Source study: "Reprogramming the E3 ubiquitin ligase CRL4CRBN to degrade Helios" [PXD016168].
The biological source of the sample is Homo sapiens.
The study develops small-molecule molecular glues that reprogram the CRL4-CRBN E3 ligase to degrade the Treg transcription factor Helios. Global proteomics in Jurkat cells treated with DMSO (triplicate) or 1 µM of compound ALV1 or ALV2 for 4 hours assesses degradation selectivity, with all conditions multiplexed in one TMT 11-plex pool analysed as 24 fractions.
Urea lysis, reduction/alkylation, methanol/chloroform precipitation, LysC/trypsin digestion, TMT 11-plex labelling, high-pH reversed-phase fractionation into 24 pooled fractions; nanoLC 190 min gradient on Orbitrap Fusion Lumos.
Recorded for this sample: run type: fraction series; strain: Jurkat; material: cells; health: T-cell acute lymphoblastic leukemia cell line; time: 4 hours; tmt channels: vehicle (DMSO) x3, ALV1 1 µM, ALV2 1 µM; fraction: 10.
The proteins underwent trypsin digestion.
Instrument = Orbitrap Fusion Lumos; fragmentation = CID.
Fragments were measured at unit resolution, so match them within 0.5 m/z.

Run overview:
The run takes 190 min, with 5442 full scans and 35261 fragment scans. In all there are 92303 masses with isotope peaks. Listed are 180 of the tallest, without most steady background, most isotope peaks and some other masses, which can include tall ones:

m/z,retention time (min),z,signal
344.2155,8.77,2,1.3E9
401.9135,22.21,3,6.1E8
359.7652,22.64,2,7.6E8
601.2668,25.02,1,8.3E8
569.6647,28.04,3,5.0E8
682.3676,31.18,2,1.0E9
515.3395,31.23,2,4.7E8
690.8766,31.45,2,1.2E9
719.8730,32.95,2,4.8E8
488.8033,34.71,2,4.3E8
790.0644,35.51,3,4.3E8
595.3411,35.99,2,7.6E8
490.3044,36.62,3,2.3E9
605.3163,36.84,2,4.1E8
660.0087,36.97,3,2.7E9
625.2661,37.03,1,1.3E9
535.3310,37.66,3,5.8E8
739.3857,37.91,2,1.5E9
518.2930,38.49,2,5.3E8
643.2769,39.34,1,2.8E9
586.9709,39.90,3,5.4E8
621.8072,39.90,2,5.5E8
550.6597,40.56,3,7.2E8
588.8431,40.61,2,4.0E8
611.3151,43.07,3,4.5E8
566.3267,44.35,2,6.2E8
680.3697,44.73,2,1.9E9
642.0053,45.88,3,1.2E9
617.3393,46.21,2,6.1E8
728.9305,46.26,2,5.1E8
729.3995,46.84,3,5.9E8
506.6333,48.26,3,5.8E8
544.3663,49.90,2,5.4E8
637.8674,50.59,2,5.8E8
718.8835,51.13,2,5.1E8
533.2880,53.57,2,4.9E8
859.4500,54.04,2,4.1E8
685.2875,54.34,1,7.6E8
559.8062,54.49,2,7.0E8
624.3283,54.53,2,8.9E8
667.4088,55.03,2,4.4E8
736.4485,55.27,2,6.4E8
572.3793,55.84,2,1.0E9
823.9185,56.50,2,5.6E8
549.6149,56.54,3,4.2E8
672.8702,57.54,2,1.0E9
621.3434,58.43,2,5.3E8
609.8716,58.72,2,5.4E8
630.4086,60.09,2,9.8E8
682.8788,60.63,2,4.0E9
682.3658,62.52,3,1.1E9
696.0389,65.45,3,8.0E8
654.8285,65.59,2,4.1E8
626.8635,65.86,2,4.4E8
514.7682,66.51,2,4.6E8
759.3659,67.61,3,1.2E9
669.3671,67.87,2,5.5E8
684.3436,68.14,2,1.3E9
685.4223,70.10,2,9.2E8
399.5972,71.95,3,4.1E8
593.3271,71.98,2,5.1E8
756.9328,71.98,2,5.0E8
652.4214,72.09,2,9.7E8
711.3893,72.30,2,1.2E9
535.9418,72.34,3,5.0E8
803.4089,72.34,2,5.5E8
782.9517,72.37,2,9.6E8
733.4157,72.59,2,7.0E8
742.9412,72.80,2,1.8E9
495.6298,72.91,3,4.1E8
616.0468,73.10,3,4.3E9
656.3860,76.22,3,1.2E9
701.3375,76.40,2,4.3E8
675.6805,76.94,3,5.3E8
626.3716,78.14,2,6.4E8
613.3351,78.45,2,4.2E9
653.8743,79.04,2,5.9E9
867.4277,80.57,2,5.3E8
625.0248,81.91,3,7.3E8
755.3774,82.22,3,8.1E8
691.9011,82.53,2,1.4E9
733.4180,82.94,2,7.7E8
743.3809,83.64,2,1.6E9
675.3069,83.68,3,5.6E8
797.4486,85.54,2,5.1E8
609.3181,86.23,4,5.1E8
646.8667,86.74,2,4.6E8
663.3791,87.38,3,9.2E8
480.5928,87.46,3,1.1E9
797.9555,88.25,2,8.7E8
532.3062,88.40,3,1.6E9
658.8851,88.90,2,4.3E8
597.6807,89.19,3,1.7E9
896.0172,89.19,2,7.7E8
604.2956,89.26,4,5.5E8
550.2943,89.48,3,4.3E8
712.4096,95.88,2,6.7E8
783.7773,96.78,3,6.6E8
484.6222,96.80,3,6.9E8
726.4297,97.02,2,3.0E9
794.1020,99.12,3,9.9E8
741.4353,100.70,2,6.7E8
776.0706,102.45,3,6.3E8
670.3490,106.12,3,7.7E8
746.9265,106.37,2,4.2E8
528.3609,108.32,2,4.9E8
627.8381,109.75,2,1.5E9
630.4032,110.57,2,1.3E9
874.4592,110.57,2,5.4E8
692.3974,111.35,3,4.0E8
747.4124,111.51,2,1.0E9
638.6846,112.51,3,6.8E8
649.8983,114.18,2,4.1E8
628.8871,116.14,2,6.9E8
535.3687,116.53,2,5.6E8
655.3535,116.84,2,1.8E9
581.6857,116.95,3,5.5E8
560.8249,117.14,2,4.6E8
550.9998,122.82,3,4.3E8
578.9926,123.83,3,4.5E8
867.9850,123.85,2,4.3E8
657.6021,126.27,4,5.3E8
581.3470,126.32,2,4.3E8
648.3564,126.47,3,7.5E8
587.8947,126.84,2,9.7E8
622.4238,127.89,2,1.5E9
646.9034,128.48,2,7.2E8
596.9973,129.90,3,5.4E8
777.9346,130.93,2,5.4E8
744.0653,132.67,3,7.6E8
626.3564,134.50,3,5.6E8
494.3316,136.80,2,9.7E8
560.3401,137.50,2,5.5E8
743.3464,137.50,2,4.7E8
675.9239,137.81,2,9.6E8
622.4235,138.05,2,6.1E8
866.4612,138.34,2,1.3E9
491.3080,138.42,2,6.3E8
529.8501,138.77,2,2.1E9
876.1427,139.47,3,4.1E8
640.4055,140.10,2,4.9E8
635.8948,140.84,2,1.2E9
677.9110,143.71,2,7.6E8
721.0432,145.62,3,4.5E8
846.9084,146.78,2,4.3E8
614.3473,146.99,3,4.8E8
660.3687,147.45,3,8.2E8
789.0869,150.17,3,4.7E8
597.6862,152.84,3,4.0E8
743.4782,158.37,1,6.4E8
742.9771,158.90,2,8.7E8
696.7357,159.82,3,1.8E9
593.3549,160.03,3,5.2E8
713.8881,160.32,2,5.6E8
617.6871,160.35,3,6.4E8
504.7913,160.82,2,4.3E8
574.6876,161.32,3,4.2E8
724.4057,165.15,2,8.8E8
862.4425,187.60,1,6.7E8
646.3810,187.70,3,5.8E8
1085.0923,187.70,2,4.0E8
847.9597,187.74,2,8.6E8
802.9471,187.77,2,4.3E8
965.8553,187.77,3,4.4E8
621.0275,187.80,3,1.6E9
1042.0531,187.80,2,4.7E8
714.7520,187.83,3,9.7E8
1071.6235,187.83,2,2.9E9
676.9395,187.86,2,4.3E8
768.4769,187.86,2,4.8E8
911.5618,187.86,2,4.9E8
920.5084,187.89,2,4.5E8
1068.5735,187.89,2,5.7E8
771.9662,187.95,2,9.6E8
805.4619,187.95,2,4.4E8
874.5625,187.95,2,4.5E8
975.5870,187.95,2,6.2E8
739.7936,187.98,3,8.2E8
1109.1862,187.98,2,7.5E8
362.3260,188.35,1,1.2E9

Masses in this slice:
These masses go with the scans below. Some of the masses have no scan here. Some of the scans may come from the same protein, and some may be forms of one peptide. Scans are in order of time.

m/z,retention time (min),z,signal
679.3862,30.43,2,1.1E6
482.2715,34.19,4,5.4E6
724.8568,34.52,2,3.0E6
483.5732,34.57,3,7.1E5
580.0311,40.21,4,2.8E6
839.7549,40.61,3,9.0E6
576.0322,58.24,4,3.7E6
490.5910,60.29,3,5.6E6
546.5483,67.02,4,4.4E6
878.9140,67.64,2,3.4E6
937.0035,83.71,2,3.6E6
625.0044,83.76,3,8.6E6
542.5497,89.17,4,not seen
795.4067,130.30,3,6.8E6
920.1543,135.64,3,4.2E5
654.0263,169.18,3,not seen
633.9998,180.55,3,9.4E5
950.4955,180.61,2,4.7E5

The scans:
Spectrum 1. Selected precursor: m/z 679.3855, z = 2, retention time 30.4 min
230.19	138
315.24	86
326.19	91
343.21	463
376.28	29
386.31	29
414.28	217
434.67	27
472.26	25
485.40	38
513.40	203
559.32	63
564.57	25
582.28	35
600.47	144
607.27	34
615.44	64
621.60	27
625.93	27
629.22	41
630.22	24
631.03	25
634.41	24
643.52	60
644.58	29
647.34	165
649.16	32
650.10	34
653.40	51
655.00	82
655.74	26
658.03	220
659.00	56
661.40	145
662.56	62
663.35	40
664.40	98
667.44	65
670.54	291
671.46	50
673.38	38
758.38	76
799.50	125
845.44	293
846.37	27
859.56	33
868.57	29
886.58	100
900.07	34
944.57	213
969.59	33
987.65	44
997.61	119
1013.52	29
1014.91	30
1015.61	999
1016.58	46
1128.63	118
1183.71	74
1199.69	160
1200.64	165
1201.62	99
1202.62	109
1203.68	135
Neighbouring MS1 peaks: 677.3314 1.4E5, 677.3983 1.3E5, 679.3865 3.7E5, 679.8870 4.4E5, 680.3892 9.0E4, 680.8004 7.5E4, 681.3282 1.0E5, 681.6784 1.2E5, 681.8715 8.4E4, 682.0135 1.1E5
Marked peaks: [(343.21, "y3 +PAR"), (472.26, "y4 +E"), (559.32, "y5 +S"), (758.38, "y7 +AQ"), (845.44, "y8 +S"), (944.57, "y9 +V"), (414.28, "b2 +[TMT6plex]-LA"), (513.40, "b3 +V"), (600.47, "b4 +S"), (671.46, "b5 +A"), (799.50, "b6 +Q"), (886.58, "b7 +S"), (1183.71, "b10 +EPA"), (326.19, "y3-NH3"), (653.40, "b5-H2O"), (868.57, "b7-H2O"), (997.61, "b8-H2O"), (315.24, "a1"), (386.31, "a2"), (485.40, "a3"), (643.52, "a5"), (987.65, "a8"), (1015.61, "y10 or b8"), (670.54, "precursor-H2O++"), (846.37, "y8 isotope")]
Suggested sequence: [TMT6plex]-LAVSAQSEPAR
Confidence: 0.99
Protein: Small subunit processome component 20 homolog (UTP20, O75691)

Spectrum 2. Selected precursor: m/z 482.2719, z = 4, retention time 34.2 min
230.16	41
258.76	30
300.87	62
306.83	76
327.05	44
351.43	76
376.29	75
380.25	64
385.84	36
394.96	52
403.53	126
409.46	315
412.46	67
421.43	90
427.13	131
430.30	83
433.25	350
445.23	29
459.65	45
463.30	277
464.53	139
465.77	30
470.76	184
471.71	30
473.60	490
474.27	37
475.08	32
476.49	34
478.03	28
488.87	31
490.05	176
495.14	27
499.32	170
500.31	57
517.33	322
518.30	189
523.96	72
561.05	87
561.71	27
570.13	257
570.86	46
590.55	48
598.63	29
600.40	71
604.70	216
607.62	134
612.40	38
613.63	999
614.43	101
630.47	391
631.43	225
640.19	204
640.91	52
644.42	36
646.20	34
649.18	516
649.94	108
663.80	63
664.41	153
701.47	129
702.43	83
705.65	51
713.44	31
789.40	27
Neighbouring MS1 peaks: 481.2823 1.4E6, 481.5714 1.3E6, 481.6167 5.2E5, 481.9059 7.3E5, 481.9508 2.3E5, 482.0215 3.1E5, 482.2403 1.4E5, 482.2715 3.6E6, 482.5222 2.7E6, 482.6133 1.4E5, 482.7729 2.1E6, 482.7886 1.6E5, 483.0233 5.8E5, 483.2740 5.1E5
Marked peaks: [(376.29, "y1 +K[TMT6plex]"), (463.30, "y2 +S"), (600.40, "y3 +H"), (713.44, "y4 +L"), (421.43, "y5++ +Q"), (490.05, "y6++ +H"), (570.13, "y7++ +C[Carbamidomethyl]"), (613.63, "y8++ +S"), (409.46, "y8+++"), (649.18, "y9++ +A"), (433.25, "y9+++"), (470.76, "y10+++ +L"), (430.30, "b2 +[TMT6plex]-SI"), (517.33, "b3 +S"), (630.47, "b4 +L"), (701.47, "b5 +A"), (607.62, "b9++"), (561.05, "y7-H2O++"), (499.32, "b3-H2O"), (612.40, "b4-H2O"), (500.31, "b3-H2O isotope")]
Suggested sequence: [TMT6plex]-SISLASC[Carbamidomethyl]HQLHSK[TMT6plex]
Confidence: 0.99
Protein: Small subunit processome component 20 homolog (UTP20, O75691)

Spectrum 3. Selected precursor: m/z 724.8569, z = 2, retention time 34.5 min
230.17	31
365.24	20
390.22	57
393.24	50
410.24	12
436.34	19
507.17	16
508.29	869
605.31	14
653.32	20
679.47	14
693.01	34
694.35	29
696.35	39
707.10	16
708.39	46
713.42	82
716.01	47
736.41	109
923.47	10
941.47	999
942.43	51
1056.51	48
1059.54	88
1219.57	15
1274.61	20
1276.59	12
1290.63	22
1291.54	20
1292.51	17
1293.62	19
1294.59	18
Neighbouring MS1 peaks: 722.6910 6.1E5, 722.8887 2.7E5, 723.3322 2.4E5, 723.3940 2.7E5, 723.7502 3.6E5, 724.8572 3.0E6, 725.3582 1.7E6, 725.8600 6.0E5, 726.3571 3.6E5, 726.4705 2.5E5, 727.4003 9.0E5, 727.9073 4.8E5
Marked peaks: [(390.22, "y3 +SQR"), (713.42, "y6 +PPE"), (941.47, "y8 +PM"), (1056.51, "y9 +D"), (393.24, "b1 +[TMT6plex]-Y"), (508.29, "b2 +D"), (605.31, "b3 +P"), (736.41, "b4 +M"), (1059.54, "b7 +PPE"), (1274.61, "b9 +SQ"), (696.35, "y6-NH3"), (923.47, "y8-H2O"), (365.24, "a1"), (708.39, "a4"), (716.01, "precursor-H2O++"), (942.43, "y8 isotope")]
Suggested sequence: [TMT6plex]-YDPMPPESQR
Confidence: 0.99
Protein: 1-phosphatidylinositol 4,5-bisphosphate phosphodiesterase gamma-2 (PLCG2, P16885)

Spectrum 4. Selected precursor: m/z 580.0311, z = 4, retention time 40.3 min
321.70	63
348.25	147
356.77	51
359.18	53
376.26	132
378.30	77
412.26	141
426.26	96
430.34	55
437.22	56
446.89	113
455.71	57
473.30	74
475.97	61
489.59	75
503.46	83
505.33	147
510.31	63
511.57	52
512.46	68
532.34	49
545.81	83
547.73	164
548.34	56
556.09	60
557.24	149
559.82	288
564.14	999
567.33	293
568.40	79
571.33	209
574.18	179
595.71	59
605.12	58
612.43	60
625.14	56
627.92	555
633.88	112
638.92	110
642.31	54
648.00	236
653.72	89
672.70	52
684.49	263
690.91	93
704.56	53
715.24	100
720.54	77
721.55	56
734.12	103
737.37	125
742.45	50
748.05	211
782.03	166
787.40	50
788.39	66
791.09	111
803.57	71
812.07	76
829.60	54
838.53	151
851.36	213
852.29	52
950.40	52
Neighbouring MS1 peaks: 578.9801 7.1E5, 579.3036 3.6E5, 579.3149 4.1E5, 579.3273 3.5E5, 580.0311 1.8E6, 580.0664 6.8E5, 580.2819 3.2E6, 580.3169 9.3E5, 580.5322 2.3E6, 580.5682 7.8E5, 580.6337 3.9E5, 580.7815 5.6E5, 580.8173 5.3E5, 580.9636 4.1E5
Marked peaks: [(437.22, "y3 +M[Oxidation]DR"), (574.18, "y4 +H"), (737.37, "y5 +Y"), (851.36, "y6 +N"), (950.40, "y7 +V"), (532.34, "y8++ +I"), (612.43, "y9++ +C[Carbamidomethyl]"), (648.00, "y10++ +A"), (704.56, "y11++ +L"), (748.05, "y12++ +S"), (812.07, "y13++ +Q"), (359.18, "b1 +[TMT6plex]-E"), (430.34, "b2 +A"), (567.33, "b3 +H"), (348.25, "b4++ +Q"), (547.73, "b8++"), (684.49, "b10++ +C[Carbamidomethyl]I"), (734.12, "b11++ +V"), (791.09, "b12++ +N"), (715.24, "b16+++"), (557.24, "y4-NH3"), (782.03, "b12-H2O++"), (412.26, "b2-H2O or b5++"), (426.26, "y6++ or y10-H2O+++"), (627.92, "b9++ or b14+++"), (568.40, "b3 isotope"), (852.29, "y6 isotope")]
Suggested sequence: [TMT6plex]-EAHQQSLAC[Carbamidomethyl]IVNYHM[Oxidation]DR
Confidence: 0.99
Protein: Nectin-1 (NECTIN1, Q15223)

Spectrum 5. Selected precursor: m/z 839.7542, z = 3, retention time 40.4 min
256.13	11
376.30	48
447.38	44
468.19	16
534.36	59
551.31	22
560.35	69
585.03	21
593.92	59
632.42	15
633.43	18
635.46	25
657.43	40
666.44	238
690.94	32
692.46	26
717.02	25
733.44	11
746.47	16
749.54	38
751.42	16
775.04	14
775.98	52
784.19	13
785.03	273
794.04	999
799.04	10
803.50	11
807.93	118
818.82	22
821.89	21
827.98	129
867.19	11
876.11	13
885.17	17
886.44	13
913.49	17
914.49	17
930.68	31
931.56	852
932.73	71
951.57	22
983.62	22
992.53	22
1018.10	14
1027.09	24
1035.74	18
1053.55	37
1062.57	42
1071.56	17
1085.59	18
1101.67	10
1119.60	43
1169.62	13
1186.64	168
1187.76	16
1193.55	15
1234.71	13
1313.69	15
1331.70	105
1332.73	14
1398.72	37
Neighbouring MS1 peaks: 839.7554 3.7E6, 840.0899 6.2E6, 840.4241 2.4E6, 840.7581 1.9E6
Marked peaks: [(376.30, "y1 +K[TMT6plex]"), (447.38, "y2 +A"), (534.36, "y3 +S"), (635.46, "y4 +T"), (692.46, "y5 +G"), (749.54, "y6 +G"), (951.57, "y8 +DS"), (1119.60, "y10 +PA"), (560.35, "y10++"), (1331.70, "y12 +PD"), (666.44, "y12++"), (717.02, "y13++ +T"), (794.04, "y15++ +PG"), (931.56, "b7"), (1186.64, "b10 +PGT"), (1398.72, "b12 +PD"), (657.43, "y12-H2O++"), (785.03, "y15-H2O++"), (690.94, "b12-H2O++"), (983.62, "b19-H2O++"), (1027.09, "b20-H2O++"), (1062.57, "b21-H2O++"), (932.73, "b7 isotope"), (1187.76, "b10 isotope"), (1332.73, "y12 isotope")]
Suggested sequence: [TMT6plex]-SLSDNGQPGTPDPADSGGTSAK[TMT6plex]
Confidence: 0.99
Protein: Small subunit processome component 20 homolog (UTP20, O75691)

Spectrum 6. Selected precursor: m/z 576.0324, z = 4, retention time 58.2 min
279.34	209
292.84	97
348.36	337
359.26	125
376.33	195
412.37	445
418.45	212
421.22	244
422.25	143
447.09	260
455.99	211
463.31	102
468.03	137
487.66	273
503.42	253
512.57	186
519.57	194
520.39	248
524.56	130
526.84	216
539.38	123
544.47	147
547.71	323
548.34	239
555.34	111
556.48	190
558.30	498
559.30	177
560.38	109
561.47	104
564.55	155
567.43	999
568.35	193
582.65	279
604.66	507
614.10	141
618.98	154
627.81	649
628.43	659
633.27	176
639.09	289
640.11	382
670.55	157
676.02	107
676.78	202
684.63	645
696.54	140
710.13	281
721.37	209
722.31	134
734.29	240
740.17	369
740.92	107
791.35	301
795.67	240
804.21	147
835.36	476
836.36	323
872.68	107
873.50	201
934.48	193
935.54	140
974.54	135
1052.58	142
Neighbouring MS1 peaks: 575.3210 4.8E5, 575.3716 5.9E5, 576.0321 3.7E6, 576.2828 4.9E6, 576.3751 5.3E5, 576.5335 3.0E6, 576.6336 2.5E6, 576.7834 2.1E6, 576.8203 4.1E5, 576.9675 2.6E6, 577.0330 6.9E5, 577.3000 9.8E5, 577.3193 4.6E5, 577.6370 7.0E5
Compared with scan 4, the neutral mass is about 15.99 Da lighter. Shared peaks include scan 4's b1, b3, b4++, b8++, b10++, b11++ and b12++. Shifted by that mass: scan 4's y3 to 421.22, y4 to 558.30, y5 to 721.37, y6 to 835.36, y7 to 934.48.
Marked peaks: [(421.22, "y3 +MDR"), (558.30, "y4 +H"), (721.37, "y5 +Y"), (835.36, "y6 +N"), (418.45, "y6++"), (934.48, "y7 +V"), (524.56, "y8++ +I"), (604.66, "y9++ +C[Carbamidomethyl]"), (640.11, "y10++ +A"), (696.54, "y11++ +L"), (740.17, "y12++ +S"), (804.21, "y13++ +Q"), (359.26, "b1 +[TMT6plex]-E"), (567.43, "b3 +AH"), (348.36, "b4++ +Q"), (455.99, "b6++ +QS"), (512.57, "b7++ +L"), (547.71, "b8++ +A"), (684.63, "b10++ +C[Carbamidomethyl]I"), (734.29, "b11++ +V"), (791.35, "b12++ +N"), (872.68, "b13++ +Y"), (412.37, "b5++ or b2-H2O"), (627.81, "b9++ or b14+++"), (559.30, "y4 isotope"), (568.35, "b3 isotope"), (836.36, "y6 isotope"), (935.54, "y7 isotope")]
Suggested sequence: [TMT6plex]-EAHQQSLAC[Carbamidomethyl]IVNYHMDR
Confidence: 0.99
Protein: Nectin-1 (NECTIN1, Q15223)

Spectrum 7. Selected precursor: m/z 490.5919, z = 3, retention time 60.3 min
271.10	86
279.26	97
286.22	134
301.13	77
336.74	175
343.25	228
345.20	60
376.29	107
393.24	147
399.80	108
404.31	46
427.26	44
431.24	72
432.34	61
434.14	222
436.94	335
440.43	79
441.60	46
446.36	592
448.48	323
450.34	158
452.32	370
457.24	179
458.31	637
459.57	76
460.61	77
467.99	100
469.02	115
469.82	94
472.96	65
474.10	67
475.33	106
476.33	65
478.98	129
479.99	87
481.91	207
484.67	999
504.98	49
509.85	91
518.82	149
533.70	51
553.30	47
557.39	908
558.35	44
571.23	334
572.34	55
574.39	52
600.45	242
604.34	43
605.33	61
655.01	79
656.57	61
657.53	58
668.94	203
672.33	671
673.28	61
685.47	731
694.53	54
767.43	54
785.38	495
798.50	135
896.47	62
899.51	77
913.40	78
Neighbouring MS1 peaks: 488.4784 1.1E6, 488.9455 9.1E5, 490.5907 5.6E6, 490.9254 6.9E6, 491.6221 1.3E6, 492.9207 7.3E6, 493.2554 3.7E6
Marked peaks: [(271.10, "y2 +HD"), (434.14, "y3 +Y"), (571.23, "y4 +H"), (286.22, "y4++"), (672.33, "y5 +T"), (336.74, "y5++"), (785.38, "y6 +L"), (393.24, "y6++"), (913.40, "y7 +Q"), (457.24, "y7++"), (345.20, "b1 +[TMT6plex]-D"), (458.31, "b2 +L"), (557.39, "b3 +V"), (685.47, "b4 +Q"), (343.25, "b4++"), (798.50, "b5 +L"), (399.80, "b5++"), (899.51, "b6 +T"), (450.34, "b6++"), (518.82, "b7++ +H"), (600.45, "b8++ +Y"), (668.94, "b9++ +H"), (446.36, "b9+++"), (553.30, "y4-H2O"), (509.85, "b7-H2O++"), (484.67, "precursor-H2O+++"), (558.35, "b3 isotope"), (572.34, "y4 isotope"), (673.28, "y5 isotope")]
Suggested sequence: [TMT6plex]-DLVQLTHYHD
Confidence: 0.99
Protein: Small subunit processome component 20 homolog (UTP20, O75691)

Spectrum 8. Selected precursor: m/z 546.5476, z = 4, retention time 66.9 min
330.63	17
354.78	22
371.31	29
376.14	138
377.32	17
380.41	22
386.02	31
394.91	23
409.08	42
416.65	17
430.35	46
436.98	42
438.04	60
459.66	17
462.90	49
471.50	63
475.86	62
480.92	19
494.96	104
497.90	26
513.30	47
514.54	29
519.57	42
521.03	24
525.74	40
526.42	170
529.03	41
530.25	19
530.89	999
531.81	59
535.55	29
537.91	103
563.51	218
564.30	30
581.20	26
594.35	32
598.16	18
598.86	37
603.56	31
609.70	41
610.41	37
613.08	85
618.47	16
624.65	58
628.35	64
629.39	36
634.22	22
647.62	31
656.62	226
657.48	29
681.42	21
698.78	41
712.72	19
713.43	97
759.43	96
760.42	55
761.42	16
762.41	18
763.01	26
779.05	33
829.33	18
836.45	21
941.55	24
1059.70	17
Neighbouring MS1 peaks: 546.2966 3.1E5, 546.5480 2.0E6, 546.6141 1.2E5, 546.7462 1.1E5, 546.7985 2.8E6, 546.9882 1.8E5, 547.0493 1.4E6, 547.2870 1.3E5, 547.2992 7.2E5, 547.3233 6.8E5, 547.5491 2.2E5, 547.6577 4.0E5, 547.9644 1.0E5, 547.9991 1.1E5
Marked peaks: [(513.30, "y2 +HK[TMT6plex]"), (494.96, "y6++"), (563.51, "y7++ +H"), (613.08, "y8++ +V"), (656.62, "y9++ +S"), (430.35, "b2 +[TMT6plex]-SI"), (628.35, "b4 +PT"), (759.43, "b5 +M"), (610.41, "b4-H2O"), (941.55, "b7-H2O"), (376.14, "y1 or y7+++"), (760.42, "b5 isotope")]
Suggested sequence: [TMT6plex]-SIPTMLSVHAEQM[Oxidation]HK[TMT6plex]
Confidence: 0.99
Protein: Mediator of RNA polymerase II transcription subunit 24 (MED24, O75448)

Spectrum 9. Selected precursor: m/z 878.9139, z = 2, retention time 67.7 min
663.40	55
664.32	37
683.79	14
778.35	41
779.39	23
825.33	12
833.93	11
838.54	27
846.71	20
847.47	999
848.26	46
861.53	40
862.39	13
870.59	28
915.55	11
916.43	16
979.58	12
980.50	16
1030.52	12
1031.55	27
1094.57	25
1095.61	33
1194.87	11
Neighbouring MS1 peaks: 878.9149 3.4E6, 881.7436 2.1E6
Marked peaks: [(663.40, "y5"), (778.35, "y6 +D"), (979.58, "b6"), (1094.57, "b7 +D"), (847.47, "b5-NH3"), (779.39, "y6 isotope")]
Suggested sequence: [TMT6plex]-M[Oxidation]WSTIDDSQIC[Carbamidomethyl]R
Confidence: 0.90
Protein: General transcription and DNA repair factor IIH helicase/translocase subunit XPB (ERCC3, P19447)

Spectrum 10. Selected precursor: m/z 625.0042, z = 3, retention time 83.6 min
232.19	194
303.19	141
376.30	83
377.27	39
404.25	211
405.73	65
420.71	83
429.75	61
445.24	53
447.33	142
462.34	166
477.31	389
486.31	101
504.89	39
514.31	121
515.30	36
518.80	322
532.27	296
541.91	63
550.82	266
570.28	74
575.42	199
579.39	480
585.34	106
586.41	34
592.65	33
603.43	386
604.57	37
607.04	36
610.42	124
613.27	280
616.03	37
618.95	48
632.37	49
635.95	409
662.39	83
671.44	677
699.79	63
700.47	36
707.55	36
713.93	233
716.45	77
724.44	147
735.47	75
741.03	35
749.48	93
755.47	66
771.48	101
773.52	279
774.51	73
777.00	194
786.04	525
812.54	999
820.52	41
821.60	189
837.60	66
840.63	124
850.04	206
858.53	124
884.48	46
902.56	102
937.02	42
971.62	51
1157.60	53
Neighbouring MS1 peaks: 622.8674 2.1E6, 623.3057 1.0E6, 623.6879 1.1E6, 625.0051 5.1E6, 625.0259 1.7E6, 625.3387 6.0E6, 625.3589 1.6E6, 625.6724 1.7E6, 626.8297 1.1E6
Marked peaks: [(232.19, "y2 +GR"), (303.19, "y3 +A"), (404.25, "y4 +T"), (532.27, "y5 +Q"), (603.43, "y6 +A"), (716.45, "y7 +L"), (773.52, "y8 +G"), (902.56, "y9 +E"), (445.24, "b2 +[TMT6plex]-NT"), (613.27, "b4 +PA"), (700.47, "b5 +S"), (771.48, "b6 +A"), (858.53, "b7 +S"), (971.62, "b8 +L"), (486.31, "b8++"), (550.82, "b9++ +E"), (1157.60, "b10 +G"), (579.39, "b10++"), (635.95, "b11++ +L"), (671.44, "b12++ +A"), (735.47, "b13++ +Q"), (786.04, "b14++ +T"), (821.60, "b15++ +A"), (850.04, "b16++ +G"), (755.47, "y8-H2O"), (884.48, "y9-H2O"), (477.31, "b8-H2O++"), (541.91, "b9-H2O++"), (570.28, "b10-H2O++"), (662.39, "b12-H2O++"), (777.00, "b14-H2O++"), (812.54, "b15-H2O++"), (514.31, "a3 or y5-H2O"), (585.34, "y6-H2O or a4"), (604.57, "y6 isotope"), (774.51, "y8 isotope")]
Suggested sequence: [TMT6plex]-NTPASASLEGLAQTAGR
Confidence: 0.99
Protein: Transmembrane protein 237 (TMEM237, Q96Q45)

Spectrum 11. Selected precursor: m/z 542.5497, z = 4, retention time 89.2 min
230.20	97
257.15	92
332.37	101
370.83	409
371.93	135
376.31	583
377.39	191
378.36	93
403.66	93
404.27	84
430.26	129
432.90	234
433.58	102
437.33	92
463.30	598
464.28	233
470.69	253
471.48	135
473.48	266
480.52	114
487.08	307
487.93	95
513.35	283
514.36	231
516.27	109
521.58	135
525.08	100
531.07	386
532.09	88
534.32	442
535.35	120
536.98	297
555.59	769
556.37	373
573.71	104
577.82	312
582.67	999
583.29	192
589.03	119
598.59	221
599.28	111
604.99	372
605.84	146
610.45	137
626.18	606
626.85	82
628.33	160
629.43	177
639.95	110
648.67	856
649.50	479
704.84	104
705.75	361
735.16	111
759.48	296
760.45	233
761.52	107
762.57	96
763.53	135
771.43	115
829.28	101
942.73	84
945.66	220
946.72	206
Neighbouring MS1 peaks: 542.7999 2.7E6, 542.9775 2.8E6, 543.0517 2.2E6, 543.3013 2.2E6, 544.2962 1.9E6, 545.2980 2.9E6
Compared with scan 8, this peptide measures about 15.99 Da lighter. Recurring here: scan 8's b2, b4, b5 and y2. Shifted by that mass, divided by the ion's charge: that scan's y6++ to 487.08, y7++ to 555.59, y8++ to 604.99, y9++ to 648.67.
Marked peaks: [(376.31, "y1 +K[TMT6plex]"), (513.35, "y2 +H"), (487.08, "y6++"), (555.59, "y7++ +H"), (370.83, "y7+++"), (604.99, "y8++ +V"), (648.67, "y9++ +S"), (704.84, "y10++ +L"), (430.26, "b2 +[TMT6plex]-SI"), (628.33, "b4 +PT"), (759.48, "b5 +M"), (480.52, "b7++ +LS"), (598.59, "b9++ +VH"), (610.45, "b4-H2O"), (377.39, "y1 isotope")]
Suggested sequence: [TMT6plex]-SIPTMLSVHAEQMHK[TMT6plex]
Confidence: 0.99
Protein: Mediator of RNA polymerase II transcription subunit 24 (MED24, O75448)

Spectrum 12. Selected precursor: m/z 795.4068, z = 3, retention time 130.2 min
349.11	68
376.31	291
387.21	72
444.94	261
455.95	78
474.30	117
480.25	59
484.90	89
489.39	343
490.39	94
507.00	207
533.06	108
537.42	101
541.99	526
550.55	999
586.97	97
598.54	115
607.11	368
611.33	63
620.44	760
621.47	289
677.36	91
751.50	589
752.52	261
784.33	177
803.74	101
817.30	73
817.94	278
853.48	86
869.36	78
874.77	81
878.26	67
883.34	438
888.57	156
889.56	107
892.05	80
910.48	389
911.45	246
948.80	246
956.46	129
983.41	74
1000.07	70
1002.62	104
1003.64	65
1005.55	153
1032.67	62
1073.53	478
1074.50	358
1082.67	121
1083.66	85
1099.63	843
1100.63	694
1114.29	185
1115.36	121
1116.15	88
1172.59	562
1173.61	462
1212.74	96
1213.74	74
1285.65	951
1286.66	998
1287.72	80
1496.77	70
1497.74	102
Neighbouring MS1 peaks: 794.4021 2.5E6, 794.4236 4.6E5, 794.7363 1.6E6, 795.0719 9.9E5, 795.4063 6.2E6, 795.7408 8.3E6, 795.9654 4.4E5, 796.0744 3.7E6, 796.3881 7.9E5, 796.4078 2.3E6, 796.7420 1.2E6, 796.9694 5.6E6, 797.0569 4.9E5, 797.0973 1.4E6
Marked peaks: [(376.31, "y1 +K[TMT6plex]"), (489.39, "y2 +L"), (620.44, "y3 +M"), (751.50, "y4 +M"), (888.57, "y5 +H"), (444.94, "y5++"), (1002.62, "y6 +N"), (1099.63, "y7 +P"), (550.55, "y7++"), (1212.74, "y8 +L"), (607.11, "y8++"), (956.46, "y14++"), (474.30, "b2 +[TMT6plex]-ED"), (853.48, "b5 +ESY"), (910.48, "b6 +G"), (1073.53, "b7 +Y"), (537.42, "b7++"), (1172.59, "b8 +V"), (586.97, "b8++"), (1285.65, "b9 +L"), (1496.77, "b11 +PN"), (817.30, "b12++ +H"), (883.34, "b13++ +M"), (948.80, "b14++ +M"), (1082.67, "y7-NH3"), (490.39, "y2 isotope"), (621.47, "y3 isotope"), (752.52, "y4 isotope"), (889.56, "y5 isotope"), (911.45, "b6 isotope"), (1003.64, "y6 isotope"), (1074.50, "b7 isotope"), (1083.66, "y7-NH3 isotope"), (1100.63, "y7 isotope"), (1173.61, "b8 isotope"), (1213.74, "y8 isotope")]
Suggested sequence: [TMT6plex]-EDESYGYVLPNHMMLK[TMT6plex]
Confidence: 0.99
Protein: Exosome complex component 10 (EXOSC10, Q01780)

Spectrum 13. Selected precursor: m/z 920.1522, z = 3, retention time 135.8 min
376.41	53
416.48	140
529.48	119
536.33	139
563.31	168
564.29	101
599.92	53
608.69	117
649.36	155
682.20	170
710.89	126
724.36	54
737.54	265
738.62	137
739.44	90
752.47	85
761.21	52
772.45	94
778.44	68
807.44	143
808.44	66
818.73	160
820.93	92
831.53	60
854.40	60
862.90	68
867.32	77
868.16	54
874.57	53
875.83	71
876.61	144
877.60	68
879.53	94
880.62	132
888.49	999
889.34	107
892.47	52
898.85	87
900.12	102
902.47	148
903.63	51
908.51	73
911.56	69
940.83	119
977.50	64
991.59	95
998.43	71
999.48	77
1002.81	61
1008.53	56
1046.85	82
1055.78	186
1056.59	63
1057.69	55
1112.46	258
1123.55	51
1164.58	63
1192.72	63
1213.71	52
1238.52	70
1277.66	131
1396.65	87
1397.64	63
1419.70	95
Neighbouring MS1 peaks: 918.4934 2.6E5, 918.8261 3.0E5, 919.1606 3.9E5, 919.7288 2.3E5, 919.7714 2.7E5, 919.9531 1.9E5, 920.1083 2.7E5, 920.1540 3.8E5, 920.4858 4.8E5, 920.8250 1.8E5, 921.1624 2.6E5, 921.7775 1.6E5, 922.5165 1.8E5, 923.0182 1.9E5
Marked peaks: [(376.41, "y1 +K[TMT6plex]"), (536.33, "y2 +C[Carbamidomethyl]"), (649.36, "y3 +I"), (778.44, "y4 +E"), (879.53, "y5 +T"), (1008.53, "y6 +Q[Deamidated]"), (1123.55, "y7 +D"), (1238.52, "y8 +D"), (1396.65, "y10 +GT"), (772.45, "y11++ +F"), (831.53, "b3 +[TMT6plex]-K[TMT6plex]ED"), (416.48, "b3++"), (529.48, "b5++ +LI"), (608.69, "b7++ +SA"), (682.20, "b8++ +F"), (1419.70, "b9 +G"), (710.89, "b9++"), (818.73, "b11++ +TD"), (940.83, "b13++ +DQ[Deamidated]"), (1055.78, "b15++ +TE"), (1112.46, "b16++ +I"), (1046.85, "b15-H2O++ or b15-NH3++"), (1397.64, "y10 isotope")]
Suggested sequence: [TMT6plex]-K[TMT6plex]EDLISAFGTDDQ[Deamidated]TEIC[Carbamidomethyl]K[TMT6plex]
Confidence: 0.95
Protein: Ribosome maturation protein SBDS (SBDS, Q9Y3A5)

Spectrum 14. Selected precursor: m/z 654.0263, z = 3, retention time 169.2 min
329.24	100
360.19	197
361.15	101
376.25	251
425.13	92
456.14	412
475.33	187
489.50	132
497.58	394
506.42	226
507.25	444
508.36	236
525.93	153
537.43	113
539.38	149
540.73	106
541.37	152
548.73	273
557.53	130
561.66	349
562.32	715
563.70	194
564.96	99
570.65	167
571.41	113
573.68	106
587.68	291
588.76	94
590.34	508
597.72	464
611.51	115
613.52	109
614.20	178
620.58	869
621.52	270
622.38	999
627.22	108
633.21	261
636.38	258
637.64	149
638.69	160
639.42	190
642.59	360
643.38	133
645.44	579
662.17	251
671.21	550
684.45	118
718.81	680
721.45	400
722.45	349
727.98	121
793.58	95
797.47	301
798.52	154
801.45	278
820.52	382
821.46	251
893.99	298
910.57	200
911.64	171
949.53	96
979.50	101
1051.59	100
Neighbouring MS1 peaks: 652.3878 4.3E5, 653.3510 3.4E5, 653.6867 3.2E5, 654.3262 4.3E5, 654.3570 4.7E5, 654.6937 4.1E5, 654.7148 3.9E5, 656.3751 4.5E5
Marked peaks: [(360.19, "y3 +NAR"), (507.25, "y4 +M[Oxidation]"), (721.45, "y6 +TL"), (820.52, "y7 +V"), (949.53, "y8 +E"), (475.33, "y8++"), (525.93, "y9++ +T"), (684.45, "b4"), (797.47, "b5 +I"), (910.57, "b6 +L"), (506.42, "b7++ +T"), (671.21, "b10++ +EVT"), (497.58, "b7-H2O++"), (620.58, "b9++ or y5"), (798.52, "b5 isotope"), (821.46, "y7 isotope")]
Suggested sequence: [TMT6plex]-ELDPILTEVTLM[Oxidation]NAR
Confidence: 0.99
Protein: Conserved oligomeric Golgi complex subunit 4 (COG4, Q9H9E3)

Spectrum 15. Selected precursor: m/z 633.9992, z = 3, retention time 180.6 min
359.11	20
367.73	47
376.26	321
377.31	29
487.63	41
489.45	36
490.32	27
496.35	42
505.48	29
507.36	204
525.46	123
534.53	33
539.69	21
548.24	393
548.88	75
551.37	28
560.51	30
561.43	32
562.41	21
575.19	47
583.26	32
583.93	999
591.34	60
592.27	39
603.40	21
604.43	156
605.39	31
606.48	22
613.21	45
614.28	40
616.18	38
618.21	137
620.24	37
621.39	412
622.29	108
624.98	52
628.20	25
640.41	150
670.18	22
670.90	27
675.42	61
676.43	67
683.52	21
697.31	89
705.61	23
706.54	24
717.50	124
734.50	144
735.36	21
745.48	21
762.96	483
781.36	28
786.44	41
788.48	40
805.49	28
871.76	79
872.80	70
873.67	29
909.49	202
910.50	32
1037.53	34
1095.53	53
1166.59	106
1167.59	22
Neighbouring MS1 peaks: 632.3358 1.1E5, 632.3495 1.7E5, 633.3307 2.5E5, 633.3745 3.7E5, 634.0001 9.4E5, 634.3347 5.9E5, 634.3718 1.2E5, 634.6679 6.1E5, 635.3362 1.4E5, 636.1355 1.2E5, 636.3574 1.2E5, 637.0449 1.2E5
Marked peaks: [(376.26, "y1 +K[TMT6plex]"), (507.36, "y2 +M"), (621.39, "y3 +N"), (734.50, "y4 +I"), (805.49, "y5 +A"), (496.35, "y6++ +W"), (560.51, "y7++ +Q"), (618.21, "b3 +[TMT6plex]-WSD"), (781.36, "b4 +Y"), (909.49, "b5 +Q"), (1095.53, "b6 +W"), (548.24, "b6++"), (1166.59, "b7 +A"), (583.93, "b7++"), (640.41, "b8++ +I"), (697.31, "b9++ +N"), (762.96, "b10++ +M"), (603.40, "y3-H2O"), (604.43, "y3-NH3"), (717.50, "y4-NH3"), (377.31, "y1 isotope"), (605.39, "y3-NH3 isotope"), (622.29, "y3 isotope"), (735.36, "y4 isotope"), (910.50, "b5 isotope"), (1167.59, "b7 isotope")]
Suggested sequence: [TMT6plex]-WSDYQWAINMK[TMT6plex]
Confidence: 0.99
Protein: Mediator of RNA polymerase II transcription subunit 24 (MED24, O75448)

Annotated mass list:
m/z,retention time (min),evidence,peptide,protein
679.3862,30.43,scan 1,[TMT6plex]-LAVSAQSEPAR,UTP20
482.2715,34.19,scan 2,[TMT6plex]-SISLASC[Carbamidomethyl]HQLHSK[TMT6plex],UTP20
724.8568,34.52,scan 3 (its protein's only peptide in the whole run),[TMT6plex]-YDPMPPESQR,PLCG2 (rests on one peptide)
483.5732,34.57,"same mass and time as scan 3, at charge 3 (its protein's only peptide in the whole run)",[TMT6plex]-YDPMPPESQR,PLCG2 (rests on one peptide)
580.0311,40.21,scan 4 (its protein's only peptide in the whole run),[TMT6plex]-EAHQQSLAC[Carbamidomethyl]IVNYHM[Oxidation]DR,NECTIN1 (rests on one peptide)
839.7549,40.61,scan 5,[TMT6plex]-SLSDNGQPGTPDPADSGGTSAK[TMT6plex],UTP20
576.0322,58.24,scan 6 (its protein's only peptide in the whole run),[TMT6plex]-EAHQQSLAC[Carbamidomethyl]IVNYHMDR,NECTIN1 (rests on one peptide)
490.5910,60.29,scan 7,[TMT6plex]-DLVQLTHYHD,UTP20
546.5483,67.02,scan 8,[TMT6plex]-SIPTMLSVHAEQM[Oxidation]HK[TMT6plex],MED24
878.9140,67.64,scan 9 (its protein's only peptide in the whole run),[TMT6plex]-M[Oxidation]WSTIDDSQIC[Carbamidomethyl]R,ERCC3 (rests on one peptide)
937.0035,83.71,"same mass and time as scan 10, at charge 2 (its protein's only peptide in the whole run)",[TMT6plex]-NTPASASLEGLAQTAGR,TMEM237 (rests on one peptide)
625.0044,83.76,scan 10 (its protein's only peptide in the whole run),[TMT6plex]-NTPASASLEGLAQTAGR,TMEM237 (rests on one peptide)
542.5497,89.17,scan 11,[TMT6plex]-SIPTMLSVHAEQMHK[TMT6plex],MED24
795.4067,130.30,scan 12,[TMT6plex]-EDESYGYVLPNHMMLK[TMT6plex],EXOSC10
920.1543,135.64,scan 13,[TMT6plex]-K[TMT6plex]EDLISAFGTDDQ[Deamidated]TEIC[Carbamidomethyl]K[TMT6plex],SBDS
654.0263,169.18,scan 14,[TMT6plex]-ELDPILTEVTLM[Oxidation]NAR,COG4
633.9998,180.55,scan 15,[TMT6plex]-WSDYQWAINMK[TMT6plex],MED24
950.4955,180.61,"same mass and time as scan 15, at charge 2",[TMT6plex]-WSDYQWAINMK[TMT6plex],MED24

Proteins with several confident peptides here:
- Scans 1, 2, 5 and 7: 4 peptides of Small subunit processome component 20 homolog (UTP20, O75691). These scans cover residues 1560-1569, 1732-1753, 2251-2261 and 2531-2543 of its 2785 residues.
- Scans 8, 11 and 15: 2 peptides of Mediator of RNA polymerase II transcription subunit 24 (MED24, O75448). These scans cover residues 18-28 and 224-238 of its 989 residues.